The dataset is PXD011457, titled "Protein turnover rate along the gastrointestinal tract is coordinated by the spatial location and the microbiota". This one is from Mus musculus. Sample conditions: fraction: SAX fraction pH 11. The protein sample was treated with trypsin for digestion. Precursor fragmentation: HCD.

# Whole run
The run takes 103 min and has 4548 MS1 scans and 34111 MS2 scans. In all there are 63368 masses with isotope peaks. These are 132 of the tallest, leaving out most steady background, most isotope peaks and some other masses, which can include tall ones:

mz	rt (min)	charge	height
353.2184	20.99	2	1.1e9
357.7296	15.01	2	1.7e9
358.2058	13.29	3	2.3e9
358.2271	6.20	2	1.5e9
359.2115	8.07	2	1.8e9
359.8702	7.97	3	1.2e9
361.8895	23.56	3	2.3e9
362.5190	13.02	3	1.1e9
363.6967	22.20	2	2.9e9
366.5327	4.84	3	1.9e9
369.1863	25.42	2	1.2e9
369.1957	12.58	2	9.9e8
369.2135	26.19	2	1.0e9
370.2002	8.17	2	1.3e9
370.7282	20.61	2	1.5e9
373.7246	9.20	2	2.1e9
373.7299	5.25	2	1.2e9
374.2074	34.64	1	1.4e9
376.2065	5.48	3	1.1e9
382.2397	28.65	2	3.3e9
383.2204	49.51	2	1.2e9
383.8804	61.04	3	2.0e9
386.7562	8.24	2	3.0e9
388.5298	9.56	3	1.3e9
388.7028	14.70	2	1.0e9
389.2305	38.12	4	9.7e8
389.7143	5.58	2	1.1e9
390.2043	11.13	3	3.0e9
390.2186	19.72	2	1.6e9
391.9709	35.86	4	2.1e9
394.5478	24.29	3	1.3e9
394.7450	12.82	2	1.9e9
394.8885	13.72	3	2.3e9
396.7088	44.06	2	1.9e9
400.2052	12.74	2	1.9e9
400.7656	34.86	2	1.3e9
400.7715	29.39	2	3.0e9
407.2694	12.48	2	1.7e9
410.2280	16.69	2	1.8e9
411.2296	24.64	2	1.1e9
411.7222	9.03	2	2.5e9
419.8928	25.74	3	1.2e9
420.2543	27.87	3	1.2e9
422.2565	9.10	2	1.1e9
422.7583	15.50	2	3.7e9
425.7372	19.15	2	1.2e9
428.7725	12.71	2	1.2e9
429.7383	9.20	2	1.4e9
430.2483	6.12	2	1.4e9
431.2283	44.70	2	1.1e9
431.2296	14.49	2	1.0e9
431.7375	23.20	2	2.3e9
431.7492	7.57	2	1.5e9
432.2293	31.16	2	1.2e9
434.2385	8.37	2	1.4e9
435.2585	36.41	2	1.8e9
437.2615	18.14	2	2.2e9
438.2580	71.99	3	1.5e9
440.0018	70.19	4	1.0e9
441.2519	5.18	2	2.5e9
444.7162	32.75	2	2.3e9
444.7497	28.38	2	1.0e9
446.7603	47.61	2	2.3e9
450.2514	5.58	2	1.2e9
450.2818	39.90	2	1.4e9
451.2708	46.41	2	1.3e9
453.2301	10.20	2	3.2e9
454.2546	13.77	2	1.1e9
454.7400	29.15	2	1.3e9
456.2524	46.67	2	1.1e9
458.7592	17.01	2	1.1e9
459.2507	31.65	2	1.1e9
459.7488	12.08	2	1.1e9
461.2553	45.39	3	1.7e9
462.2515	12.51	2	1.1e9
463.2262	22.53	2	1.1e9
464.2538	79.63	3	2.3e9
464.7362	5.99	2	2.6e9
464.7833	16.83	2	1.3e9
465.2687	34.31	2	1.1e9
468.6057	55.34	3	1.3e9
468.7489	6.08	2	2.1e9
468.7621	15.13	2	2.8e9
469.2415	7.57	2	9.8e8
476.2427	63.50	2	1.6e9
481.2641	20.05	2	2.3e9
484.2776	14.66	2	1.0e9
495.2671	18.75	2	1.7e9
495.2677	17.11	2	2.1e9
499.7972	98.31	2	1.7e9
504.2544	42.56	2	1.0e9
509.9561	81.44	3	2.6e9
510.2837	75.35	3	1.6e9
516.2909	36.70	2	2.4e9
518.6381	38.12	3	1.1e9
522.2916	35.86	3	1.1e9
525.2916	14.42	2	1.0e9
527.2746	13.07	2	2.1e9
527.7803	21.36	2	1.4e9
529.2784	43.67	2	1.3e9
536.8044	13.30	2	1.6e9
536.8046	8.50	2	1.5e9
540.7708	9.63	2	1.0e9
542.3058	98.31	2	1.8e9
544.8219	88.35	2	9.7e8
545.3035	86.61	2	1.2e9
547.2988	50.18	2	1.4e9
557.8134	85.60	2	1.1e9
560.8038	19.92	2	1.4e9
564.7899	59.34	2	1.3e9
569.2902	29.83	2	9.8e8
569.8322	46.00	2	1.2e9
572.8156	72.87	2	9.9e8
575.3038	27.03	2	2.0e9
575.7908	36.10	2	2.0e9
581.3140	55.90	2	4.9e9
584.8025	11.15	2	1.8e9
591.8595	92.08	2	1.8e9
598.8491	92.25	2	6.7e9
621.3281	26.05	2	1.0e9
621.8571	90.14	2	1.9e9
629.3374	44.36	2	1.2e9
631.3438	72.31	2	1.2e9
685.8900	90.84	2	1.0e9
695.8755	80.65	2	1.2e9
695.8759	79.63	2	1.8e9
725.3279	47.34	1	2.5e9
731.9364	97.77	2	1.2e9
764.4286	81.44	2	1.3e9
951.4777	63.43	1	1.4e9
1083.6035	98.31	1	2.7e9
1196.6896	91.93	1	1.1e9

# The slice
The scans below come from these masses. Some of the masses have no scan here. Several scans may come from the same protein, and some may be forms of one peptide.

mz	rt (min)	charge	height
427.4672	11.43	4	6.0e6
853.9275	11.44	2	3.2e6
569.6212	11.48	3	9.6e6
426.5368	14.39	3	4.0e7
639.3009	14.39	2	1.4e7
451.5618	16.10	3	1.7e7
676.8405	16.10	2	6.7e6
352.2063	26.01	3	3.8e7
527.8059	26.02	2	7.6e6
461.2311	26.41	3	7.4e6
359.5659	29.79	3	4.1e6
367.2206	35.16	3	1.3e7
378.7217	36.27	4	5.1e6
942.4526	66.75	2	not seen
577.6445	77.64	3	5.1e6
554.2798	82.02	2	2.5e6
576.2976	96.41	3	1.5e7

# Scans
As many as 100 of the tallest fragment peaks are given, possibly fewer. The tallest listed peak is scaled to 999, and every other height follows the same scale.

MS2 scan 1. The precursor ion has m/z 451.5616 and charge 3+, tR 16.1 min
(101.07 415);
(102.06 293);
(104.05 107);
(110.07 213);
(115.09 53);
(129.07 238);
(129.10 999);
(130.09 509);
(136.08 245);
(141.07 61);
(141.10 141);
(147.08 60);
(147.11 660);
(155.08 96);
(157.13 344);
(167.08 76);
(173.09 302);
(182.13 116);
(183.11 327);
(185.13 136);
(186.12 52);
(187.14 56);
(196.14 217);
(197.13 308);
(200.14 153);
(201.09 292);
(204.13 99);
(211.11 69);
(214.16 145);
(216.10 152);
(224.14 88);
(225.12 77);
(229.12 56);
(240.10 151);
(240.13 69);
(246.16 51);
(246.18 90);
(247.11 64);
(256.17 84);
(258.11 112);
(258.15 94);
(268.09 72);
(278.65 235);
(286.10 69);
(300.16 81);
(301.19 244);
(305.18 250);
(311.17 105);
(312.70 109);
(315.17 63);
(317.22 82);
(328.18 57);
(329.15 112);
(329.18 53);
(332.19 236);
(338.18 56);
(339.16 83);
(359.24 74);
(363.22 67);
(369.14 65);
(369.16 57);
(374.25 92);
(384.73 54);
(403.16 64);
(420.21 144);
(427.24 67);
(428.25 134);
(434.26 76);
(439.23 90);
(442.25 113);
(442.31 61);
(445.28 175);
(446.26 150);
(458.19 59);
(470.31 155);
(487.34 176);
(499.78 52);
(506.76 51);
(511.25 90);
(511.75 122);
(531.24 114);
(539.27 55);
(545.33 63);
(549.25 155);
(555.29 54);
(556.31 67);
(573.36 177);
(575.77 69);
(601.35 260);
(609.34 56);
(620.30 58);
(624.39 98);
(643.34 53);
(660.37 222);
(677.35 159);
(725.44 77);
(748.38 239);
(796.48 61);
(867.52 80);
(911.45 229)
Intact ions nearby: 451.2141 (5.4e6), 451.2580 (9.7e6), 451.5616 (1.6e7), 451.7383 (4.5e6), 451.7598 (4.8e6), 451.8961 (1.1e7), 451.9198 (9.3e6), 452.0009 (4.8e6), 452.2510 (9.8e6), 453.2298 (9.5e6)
Peptide matches:
#1 LAEQYAKEN(deam)GTK (confident, 99%)
Peak labels: Imm-Q 101.07, Imm-E 102.06, y1-H2O 129.10, y1-NH3 130.09, Imm-Y 136.08, y1 147.11, a2 157.13, b2 185.13, y3 305.18, internal AKE-H2O 311.17, internal AEQ 329.15, internal AKE 329.18, y4 420.21, y9-H2O++ 511.25, y9-NH3++ 511.75, y5-H2O 531.24, y5 549.25, y10-H2O++ 575.77, y11++ 620.30, y6 677.35, y7 748.38, y8 911.45

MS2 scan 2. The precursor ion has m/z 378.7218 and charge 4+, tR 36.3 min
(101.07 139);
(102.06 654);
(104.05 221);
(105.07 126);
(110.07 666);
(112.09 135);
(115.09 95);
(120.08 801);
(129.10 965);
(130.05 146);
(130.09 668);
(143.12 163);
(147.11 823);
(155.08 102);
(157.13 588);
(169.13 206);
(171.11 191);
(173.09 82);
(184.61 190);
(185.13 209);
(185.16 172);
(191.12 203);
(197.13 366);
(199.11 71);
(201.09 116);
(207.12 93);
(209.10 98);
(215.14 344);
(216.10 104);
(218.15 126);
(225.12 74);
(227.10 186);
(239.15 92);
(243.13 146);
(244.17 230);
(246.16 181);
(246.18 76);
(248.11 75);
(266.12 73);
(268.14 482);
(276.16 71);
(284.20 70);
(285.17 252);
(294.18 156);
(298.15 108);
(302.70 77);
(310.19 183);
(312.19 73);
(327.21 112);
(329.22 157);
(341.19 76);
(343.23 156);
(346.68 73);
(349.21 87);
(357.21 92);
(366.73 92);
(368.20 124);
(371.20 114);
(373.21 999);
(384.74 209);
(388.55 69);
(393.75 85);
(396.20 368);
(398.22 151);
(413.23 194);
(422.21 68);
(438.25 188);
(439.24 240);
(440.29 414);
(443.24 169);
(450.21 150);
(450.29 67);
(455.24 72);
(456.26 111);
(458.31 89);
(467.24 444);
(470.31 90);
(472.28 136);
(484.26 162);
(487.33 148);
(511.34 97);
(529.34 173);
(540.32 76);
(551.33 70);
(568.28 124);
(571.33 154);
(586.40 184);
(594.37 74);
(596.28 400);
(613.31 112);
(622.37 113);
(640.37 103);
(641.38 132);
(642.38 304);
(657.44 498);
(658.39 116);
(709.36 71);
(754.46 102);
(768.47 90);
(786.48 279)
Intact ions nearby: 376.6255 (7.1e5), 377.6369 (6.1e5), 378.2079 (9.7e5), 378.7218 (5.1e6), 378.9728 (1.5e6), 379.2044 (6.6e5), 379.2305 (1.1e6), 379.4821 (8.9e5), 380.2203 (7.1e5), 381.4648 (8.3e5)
Peptide matches:
#1 QRQAELEAVRLAK (confident, 99%)
Peak labels: a1 101.07, Imm-E 102.06, Imm-R-NH3 112.09, y1-H2O 129.10, y1-NH3 130.09, y1 147.11, b3++ 207.12, y2 218.15, b2-NH3 268.14, b2 285.17, b5-H2O++ 298.15, internal AVR 327.21, y6++ 329.22, y7-H2O++ 384.74, y7++ 393.75, b3-NH3 396.20, b3 413.23, y8++ 450.29, b4-NH3 467.24, y4-NH3 470.31, b4 484.26, y4 487.33, y5 586.40, b5-NH3 596.28, b5 613.31, y6 657.44, b6-NH3 709.36, y7-H2O 768.47, y7 786.48

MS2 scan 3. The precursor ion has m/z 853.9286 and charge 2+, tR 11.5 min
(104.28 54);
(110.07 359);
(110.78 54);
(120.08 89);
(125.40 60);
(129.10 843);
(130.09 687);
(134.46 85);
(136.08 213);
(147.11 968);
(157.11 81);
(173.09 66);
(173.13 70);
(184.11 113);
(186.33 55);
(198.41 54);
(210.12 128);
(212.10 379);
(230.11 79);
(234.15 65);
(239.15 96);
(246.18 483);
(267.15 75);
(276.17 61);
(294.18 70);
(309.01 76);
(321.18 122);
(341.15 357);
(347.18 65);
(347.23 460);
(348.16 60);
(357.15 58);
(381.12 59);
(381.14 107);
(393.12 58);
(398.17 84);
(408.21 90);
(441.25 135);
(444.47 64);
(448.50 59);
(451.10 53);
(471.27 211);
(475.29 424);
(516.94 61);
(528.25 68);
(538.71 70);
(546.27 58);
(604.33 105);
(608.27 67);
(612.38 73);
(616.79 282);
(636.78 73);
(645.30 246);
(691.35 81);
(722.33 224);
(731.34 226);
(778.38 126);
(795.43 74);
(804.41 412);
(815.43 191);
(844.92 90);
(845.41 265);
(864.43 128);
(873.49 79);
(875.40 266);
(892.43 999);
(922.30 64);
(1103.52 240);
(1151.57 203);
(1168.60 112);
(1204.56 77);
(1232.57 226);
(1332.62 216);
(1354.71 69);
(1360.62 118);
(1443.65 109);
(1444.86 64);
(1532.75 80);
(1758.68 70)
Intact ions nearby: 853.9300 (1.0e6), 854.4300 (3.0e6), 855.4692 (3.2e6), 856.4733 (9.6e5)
Peptide matches:
#1 RKGEGYSNPNEGATVK (confident, 99%)
Peak labels: y1-H2O 129.10, y1-NH3 130.09, Imm-Y 136.08, y1 147.11, internal AT 173.09, internal NP-CO 184.11, internal NP 212.10, internal GAT 230.11, y2 246.18, internal PNE 341.15, y3 347.23, internal PNEG 398.17, b4 471.27, y5 475.29, y6 604.33, b11-NH3++ 608.27, b11++ 616.79, b12-NH3++ 636.78, b12++ 645.30, b6 691.35, b14-H2O++ 722.33, b14++ 731.34, b7 778.38, y8 815.43, parent-H2O++ 844.92, parent-NH3++ 845.41, a8 864.43, b8-NH3 875.40, b8 892.43, b10 1103.52, b11 1232.57, b13 1360.62, b14-H2O 1443.65, y15-H2O 1532.75

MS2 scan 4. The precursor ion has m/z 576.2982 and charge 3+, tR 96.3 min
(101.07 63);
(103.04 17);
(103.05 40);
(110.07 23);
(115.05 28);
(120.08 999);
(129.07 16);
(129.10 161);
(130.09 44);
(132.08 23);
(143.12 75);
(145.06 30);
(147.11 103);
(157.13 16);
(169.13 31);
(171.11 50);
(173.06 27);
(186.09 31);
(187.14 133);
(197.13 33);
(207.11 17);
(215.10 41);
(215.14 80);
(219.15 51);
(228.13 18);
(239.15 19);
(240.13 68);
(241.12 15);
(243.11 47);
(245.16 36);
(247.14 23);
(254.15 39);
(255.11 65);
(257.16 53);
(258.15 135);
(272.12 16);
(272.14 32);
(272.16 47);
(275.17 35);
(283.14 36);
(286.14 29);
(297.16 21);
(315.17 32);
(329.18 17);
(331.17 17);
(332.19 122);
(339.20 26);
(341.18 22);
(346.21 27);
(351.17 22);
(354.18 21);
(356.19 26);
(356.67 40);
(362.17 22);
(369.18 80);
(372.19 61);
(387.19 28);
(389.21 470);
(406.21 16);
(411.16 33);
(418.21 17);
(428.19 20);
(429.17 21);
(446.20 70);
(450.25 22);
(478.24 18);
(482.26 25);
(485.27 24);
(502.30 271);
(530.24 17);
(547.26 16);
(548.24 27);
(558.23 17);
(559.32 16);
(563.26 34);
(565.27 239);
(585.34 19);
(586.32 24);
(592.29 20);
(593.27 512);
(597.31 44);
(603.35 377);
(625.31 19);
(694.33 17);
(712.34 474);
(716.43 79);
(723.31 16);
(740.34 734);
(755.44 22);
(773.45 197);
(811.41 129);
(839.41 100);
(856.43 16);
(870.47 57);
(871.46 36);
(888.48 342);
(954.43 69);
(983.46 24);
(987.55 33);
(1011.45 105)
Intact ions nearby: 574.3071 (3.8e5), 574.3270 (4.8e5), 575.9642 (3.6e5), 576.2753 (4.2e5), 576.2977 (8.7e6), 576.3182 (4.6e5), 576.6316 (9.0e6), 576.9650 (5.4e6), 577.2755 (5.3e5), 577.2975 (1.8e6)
Peptide matches: unidentified
Part of the spectrum fits: DRSSFFVNGLTLGGQK [z=3] - y1 147.11, b2 272.14, y2 275.17, y3 332.19, y4 389.21, b4 446.20, y5 502.30, b5 593.27, y6 603.35, y7 716.43, b6 740.34, y8 773.45, b7 839.41

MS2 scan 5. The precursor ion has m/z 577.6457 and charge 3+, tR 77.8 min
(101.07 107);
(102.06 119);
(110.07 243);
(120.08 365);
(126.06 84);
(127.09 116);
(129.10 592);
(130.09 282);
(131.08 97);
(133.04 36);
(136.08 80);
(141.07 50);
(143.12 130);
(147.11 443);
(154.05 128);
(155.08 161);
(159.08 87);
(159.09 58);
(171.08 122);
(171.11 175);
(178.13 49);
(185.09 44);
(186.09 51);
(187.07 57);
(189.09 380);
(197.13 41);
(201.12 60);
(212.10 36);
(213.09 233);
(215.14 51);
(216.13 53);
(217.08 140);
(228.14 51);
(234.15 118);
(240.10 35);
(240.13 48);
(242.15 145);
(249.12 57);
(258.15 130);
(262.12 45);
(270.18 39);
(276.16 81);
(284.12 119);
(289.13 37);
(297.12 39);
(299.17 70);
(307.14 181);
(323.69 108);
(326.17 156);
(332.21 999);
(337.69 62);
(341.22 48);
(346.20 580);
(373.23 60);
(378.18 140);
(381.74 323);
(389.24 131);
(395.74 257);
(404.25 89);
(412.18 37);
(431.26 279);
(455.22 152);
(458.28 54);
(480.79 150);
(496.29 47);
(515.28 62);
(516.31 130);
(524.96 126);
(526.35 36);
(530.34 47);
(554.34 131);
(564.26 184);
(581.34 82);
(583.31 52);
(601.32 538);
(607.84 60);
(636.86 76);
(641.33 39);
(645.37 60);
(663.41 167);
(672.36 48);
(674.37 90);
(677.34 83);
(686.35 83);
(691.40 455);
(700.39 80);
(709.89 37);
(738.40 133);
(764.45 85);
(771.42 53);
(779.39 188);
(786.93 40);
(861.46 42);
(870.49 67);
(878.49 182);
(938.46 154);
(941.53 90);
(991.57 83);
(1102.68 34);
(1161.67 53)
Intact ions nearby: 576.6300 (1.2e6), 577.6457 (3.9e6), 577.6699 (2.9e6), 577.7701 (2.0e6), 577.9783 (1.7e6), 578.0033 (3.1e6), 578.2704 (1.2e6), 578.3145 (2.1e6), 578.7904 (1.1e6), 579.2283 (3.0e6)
Peptide matches:
#1 TGPGEQGLLNAYRQVK (confident, 99%)
Peak labels: Imm-Q 101.07, Imm-E 102.06, y1-H2O 129.10, y1-NH3 130.09, a2 131.08, Imm-Y 136.08, b2-H2O 141.07, y1 147.11, b2 159.08, a3 228.14, y8++ 496.29, y14+++ 524.96, y4 530.34, y10++ 581.34, y11-NH3++ 636.86, y11++ 645.37, y12++ 709.89, y13++ 738.40, y6 764.45, y14++ 786.93, y7-NH3 861.46, y7 878.49, y8 991.57, y10 1161.67
Further peaks fit a co-eluting peptide: SEGGFIWAC(cam)K [z=2] - b2 217.08, y2 307.14, y3 378.18, y4 564.26, y5 677.34, y8 938.46

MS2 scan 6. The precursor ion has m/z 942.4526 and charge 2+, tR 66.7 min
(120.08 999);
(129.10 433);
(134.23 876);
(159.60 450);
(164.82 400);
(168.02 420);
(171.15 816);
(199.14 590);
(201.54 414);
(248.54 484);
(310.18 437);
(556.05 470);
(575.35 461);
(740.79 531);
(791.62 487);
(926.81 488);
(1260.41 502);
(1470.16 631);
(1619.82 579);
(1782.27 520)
Peptide matches: unassigned

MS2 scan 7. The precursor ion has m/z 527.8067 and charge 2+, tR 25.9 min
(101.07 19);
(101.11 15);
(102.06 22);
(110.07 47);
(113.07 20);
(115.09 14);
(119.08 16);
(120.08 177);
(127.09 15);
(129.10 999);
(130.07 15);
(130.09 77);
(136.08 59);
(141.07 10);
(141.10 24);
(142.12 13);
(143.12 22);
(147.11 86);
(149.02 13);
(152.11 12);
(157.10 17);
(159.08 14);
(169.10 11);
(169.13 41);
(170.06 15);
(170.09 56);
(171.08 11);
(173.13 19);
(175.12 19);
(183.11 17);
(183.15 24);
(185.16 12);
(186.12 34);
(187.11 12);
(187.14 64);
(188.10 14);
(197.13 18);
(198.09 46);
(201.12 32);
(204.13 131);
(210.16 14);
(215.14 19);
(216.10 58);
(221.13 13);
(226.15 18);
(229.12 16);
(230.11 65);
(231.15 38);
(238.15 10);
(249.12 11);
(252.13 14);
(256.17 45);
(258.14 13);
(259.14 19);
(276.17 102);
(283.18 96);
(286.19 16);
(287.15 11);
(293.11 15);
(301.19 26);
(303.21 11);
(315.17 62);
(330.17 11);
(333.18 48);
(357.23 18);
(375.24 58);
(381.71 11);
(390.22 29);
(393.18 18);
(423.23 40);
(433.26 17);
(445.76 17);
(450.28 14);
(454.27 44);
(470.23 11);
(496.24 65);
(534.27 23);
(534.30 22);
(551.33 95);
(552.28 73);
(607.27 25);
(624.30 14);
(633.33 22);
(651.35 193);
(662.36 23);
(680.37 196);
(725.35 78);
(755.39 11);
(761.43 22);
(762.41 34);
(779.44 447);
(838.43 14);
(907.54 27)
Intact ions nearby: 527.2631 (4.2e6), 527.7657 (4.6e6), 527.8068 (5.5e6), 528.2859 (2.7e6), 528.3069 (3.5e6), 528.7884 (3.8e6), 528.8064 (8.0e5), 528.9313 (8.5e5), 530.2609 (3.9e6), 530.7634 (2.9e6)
Peptide matches:
#1 FKVETFRK (confident, 99%)
Peak labels: Imm-K 101.11, Imm-E 102.06, Imm-F 120.08, y1-H2O 129.10, y1-NH3 130.09, y1 147.11, b2-NH3 259.14, b2 276.17, y2-NH3 286.19, y2 303.21, internal VET 330.17, b3-H2O 357.23, b3 375.24, y6-NH3++ 381.71, y6++ 390.22, y3-NH3 433.26, y7-NH3++ 445.76, y3 450.28, y7++ 454.27, y4-NH3 534.30, y4 551.33, y5-H2O 662.36, y5 680.37, y6-H2O 761.43, y6-NH3 762.41, y6 779.44, y7 907.54
Further peaks fit a co-eluting peptide: GGTLTQYEGK [z=2] - y2 204.13, b3 216.10, y3 333.18, y4 496.24, y5 624.30, y6 725.35, y7 838.43

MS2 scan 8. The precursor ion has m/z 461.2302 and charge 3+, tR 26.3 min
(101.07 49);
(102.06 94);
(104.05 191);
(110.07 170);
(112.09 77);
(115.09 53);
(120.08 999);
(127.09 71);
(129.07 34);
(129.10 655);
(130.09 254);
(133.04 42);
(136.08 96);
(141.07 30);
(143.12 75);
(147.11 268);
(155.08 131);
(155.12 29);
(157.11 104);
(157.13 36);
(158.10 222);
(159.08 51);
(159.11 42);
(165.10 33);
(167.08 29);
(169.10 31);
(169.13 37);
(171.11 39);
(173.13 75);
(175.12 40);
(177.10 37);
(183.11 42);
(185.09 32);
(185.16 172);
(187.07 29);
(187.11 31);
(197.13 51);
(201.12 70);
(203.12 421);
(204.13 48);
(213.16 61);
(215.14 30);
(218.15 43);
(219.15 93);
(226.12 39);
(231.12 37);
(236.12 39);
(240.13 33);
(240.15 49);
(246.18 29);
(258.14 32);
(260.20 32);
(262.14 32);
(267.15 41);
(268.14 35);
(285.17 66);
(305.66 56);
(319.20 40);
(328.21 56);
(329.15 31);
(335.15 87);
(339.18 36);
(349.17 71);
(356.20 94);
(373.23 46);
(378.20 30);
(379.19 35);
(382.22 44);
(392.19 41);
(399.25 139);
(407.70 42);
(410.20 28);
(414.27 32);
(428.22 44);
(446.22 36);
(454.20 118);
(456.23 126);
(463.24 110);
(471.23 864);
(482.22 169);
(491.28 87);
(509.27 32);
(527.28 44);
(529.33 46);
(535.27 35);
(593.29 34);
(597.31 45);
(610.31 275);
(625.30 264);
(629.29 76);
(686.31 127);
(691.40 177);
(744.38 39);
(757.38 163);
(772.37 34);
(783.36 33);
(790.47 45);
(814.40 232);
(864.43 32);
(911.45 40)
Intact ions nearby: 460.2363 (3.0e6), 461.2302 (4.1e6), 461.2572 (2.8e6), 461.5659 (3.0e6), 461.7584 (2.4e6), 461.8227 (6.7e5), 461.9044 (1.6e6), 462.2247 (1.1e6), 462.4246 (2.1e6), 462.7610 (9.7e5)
Peptide matches:
#1 RQADPGFFC(cam)RK (confident, 99%)
Peak labels: Imm-Q 101.07, Imm-R-NH3 112.09, Imm-F 120.08, internal PG-CO 127.09, y1-H2O 129.10, y1-NH3 130.09, Imm-C(cam) 133.04, y1 147.11, internal PG 155.08, internal AD-CO 159.08, internal AD 187.07, b4++ 236.12, b2-NH3 268.14, b2 285.17, y4++ 305.66, a3 328.21, b3-NH3 339.18, b3 356.20, y5++ 379.19, y6++ 407.70, y3-NH3 446.22, b4-NH3 454.20, y7++ 456.23, y3 463.24, b4 471.23, y4-NH3 593.29, y4 610.31, b6 625.30, a7 744.38, y5 757.38, b7 772.37, y6 814.40, y7 911.45

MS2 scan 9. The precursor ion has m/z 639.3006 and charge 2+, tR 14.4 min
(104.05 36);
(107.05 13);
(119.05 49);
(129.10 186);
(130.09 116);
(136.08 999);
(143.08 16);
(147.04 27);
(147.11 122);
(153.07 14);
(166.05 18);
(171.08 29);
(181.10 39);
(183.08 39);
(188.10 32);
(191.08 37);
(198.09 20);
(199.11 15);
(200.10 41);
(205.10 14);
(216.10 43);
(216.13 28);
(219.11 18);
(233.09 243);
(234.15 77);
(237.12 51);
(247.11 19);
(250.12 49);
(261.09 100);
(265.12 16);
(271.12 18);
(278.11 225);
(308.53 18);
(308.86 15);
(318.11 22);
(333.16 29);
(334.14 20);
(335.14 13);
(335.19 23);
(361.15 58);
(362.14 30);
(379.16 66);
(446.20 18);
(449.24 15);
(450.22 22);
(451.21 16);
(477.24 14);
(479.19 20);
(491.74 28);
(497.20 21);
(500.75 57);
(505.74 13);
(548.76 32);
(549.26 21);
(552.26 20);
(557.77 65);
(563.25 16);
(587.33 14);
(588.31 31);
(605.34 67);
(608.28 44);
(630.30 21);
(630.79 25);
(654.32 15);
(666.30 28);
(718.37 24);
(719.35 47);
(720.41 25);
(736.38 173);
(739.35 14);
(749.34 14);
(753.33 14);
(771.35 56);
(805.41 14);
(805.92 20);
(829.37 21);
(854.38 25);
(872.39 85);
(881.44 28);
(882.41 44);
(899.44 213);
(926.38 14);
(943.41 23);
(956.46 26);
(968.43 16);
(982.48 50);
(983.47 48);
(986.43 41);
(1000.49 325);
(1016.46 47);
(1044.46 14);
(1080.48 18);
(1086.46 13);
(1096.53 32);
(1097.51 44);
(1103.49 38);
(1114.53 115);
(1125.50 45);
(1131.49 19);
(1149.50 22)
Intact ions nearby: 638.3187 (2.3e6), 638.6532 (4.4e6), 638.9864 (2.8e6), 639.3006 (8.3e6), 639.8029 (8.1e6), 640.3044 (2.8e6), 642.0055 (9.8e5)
Peptide matches:
#1 YNTYMRNTSK (confident, 99%)
Peak labels: Imm-M 104.05, y1-H2O 129.10, y1-NH3 130.09, Imm-Y 136.08, y1 147.11, internal NT-CO 188.10, internal NT-H2O 198.09, internal NT 216.10, y2-H2O 216.13, y2 234.15, internal TY-CO 237.12, internal TY-H2O 247.11, a2 250.12, b2-NH3 261.09, internal TY 265.12, b2 278.11, y3 335.19, b3-H2O 361.15, b3-NH3 362.14, b3 379.16, y4 449.24, y7++ 450.22, internal YMR 451.21, y8-H2O++ 491.74, y8++ 500.75, y9-H2O++ 548.76, y9-NH3++ 549.26, internal TYMR 552.26, y9++ 557.77, y5-H2O 587.33, y5-NH3 588.31, y5 605.34, parent-H2O++ 630.30, parent-NH3++ 630.79, y6-H2O 718.37, y6-NH3 719.35, y6 736.38, b6 829.37, y7-H2O 881.44, y7-NH3 882.41, y7 899.44, b7-NH3 926.38, b7 943.41, y8-H2O 982.48, y8-NH3 983.47, y8 1000.49, a8 1016.46, b8 1044.46, y9-H2O 1096.53, y9-NH3 1097.51, a9 1103.49, y9 1114.53, b9 1131.49

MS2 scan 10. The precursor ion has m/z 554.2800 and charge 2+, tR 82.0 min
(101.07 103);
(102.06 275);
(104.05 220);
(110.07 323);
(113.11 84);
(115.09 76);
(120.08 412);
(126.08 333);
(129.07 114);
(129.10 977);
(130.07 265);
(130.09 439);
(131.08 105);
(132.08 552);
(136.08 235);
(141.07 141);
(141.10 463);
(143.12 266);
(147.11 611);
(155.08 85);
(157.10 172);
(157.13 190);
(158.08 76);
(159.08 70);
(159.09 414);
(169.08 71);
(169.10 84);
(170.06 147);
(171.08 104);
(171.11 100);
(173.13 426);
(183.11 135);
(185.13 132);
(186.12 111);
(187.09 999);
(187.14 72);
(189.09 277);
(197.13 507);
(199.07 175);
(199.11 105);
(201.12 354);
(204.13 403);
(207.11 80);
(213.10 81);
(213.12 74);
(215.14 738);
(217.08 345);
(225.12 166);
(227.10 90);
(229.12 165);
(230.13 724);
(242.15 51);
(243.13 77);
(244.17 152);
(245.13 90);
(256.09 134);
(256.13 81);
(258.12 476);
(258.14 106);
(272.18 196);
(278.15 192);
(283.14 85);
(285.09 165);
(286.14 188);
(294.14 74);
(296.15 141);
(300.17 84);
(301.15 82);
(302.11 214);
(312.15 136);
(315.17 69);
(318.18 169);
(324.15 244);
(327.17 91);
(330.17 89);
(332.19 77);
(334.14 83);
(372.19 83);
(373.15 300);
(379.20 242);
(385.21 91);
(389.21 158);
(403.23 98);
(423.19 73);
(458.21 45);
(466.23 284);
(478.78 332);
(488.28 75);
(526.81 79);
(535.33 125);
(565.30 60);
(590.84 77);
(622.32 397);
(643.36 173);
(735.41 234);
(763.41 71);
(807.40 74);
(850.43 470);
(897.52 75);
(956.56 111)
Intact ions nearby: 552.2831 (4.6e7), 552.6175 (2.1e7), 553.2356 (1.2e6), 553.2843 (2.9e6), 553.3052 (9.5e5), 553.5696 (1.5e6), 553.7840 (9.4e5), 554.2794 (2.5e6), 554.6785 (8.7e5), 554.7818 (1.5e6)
Peptide matches:
#1 AWDIGVSTMK (confident, 99%)
Peak labels: Imm-M 104.05, y1-H2O 129.10, y1-NH3 130.09, y1 147.11, Imm-W 159.09, a2 230.13, b2 258.12, y2 278.15, internal DIG 286.14, b3 373.15, y3 379.20, internal DIGV 385.21, y4 466.23, y5 565.30, y6 622.32, y7 735.41, y8 850.43

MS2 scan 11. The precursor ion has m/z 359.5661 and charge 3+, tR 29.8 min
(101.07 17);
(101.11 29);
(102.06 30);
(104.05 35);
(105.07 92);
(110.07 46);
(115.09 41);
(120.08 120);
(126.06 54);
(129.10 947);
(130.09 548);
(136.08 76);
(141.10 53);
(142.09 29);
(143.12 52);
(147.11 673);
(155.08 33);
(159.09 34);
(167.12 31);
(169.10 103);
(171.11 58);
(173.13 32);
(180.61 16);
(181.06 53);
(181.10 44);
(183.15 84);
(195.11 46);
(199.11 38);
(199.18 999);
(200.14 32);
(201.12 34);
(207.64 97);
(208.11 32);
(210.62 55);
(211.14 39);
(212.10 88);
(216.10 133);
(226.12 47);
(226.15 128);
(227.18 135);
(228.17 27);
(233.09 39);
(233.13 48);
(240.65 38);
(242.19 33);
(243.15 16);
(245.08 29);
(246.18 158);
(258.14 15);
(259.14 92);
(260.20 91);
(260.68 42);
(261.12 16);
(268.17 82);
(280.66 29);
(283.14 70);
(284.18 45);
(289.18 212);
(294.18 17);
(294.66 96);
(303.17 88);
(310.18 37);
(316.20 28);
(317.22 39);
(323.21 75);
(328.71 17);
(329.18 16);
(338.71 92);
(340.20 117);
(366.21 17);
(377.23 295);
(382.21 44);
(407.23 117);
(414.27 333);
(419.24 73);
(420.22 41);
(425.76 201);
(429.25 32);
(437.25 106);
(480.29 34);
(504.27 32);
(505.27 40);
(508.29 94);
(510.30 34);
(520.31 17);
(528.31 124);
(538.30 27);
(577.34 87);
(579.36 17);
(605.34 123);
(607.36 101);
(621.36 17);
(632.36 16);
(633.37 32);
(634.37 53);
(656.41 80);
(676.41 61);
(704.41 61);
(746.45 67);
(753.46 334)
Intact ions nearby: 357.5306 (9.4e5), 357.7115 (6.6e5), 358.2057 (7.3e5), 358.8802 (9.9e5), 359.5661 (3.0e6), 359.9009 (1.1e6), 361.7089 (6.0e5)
Peptide matches:
#1 LLPPKNPAVK (confident, 99%)
Peak labels: Imm-K 101.11, y1-H2O 129.10, y1-NH3 130.09, internal PA-CO 141.10, internal AV-CO 143.12, y1 147.11, internal PP-CO 167.12, internal PA 169.10, internal AV 171.11, internal LP-CO 183.15, internal PP 195.11, a2 199.18, y4++ 207.64, internal LP 211.14, internal NP 212.10, internal PK 226.15, b2 227.18, y2-H2O 228.17, internal KN 243.15, y2 246.18, internal PAV 268.17, internal NPA 283.14, y8+++ 284.18, y3 317.22, b6-H2O++ 323.21, y6++ 328.71, internal PKN 340.20, y7++ 377.23, internal NPAV 382.21, y4 414.27, y8++ 425.76, internal PPKN 437.25, internal PKNPA 508.29, y5 528.31, internal PPKNPA 605.34, internal PKNPAV 607.36, y6 656.41, y7 753.46

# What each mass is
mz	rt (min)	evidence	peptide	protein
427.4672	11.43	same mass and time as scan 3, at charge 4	RKGEGYSNPNEGATVK	Fkbp5
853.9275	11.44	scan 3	RKGEGYSNPNEGATVK	Fkbp5
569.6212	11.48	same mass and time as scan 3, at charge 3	RKGEGYSNPNEGATVK	Fkbp5
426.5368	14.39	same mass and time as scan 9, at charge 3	YNTYMRNTSK	Eif3h
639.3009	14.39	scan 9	YNTYMRNTSK	Eif3h
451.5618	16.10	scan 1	LAEQYAKEN(deam)GTK	Otc
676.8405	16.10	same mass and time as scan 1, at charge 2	LAEQYAKEN(deam)GTK	Otc
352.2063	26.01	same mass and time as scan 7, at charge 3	FKVETFRK	Pebp1
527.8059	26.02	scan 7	FKVETFRK	Pebp1
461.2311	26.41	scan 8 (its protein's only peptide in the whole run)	RQADPGFFC(cam)RK	Pmvk (rests on one peptide)
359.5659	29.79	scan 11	LLPPKNPAVK	Cpne3
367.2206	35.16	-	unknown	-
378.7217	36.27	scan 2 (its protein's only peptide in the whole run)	QRQAELEAVRLAK	Dnajc2 (rests on one peptide)
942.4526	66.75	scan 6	unknown	-
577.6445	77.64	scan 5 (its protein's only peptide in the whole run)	TGPGEQGLLNAYRQVK	Frmd8 (rests on one peptide)
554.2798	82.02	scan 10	AWDIGVSTMK	Fkbp5
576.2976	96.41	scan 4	unknown	-

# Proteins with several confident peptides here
- Scans 3 and 10: 2 peptides of Peptidyl-prolyl cis-trans isomerase FKBP5 (Fkbp5, Q64378). These scans cover residues 89-98 and 154-169 of its 456 residues.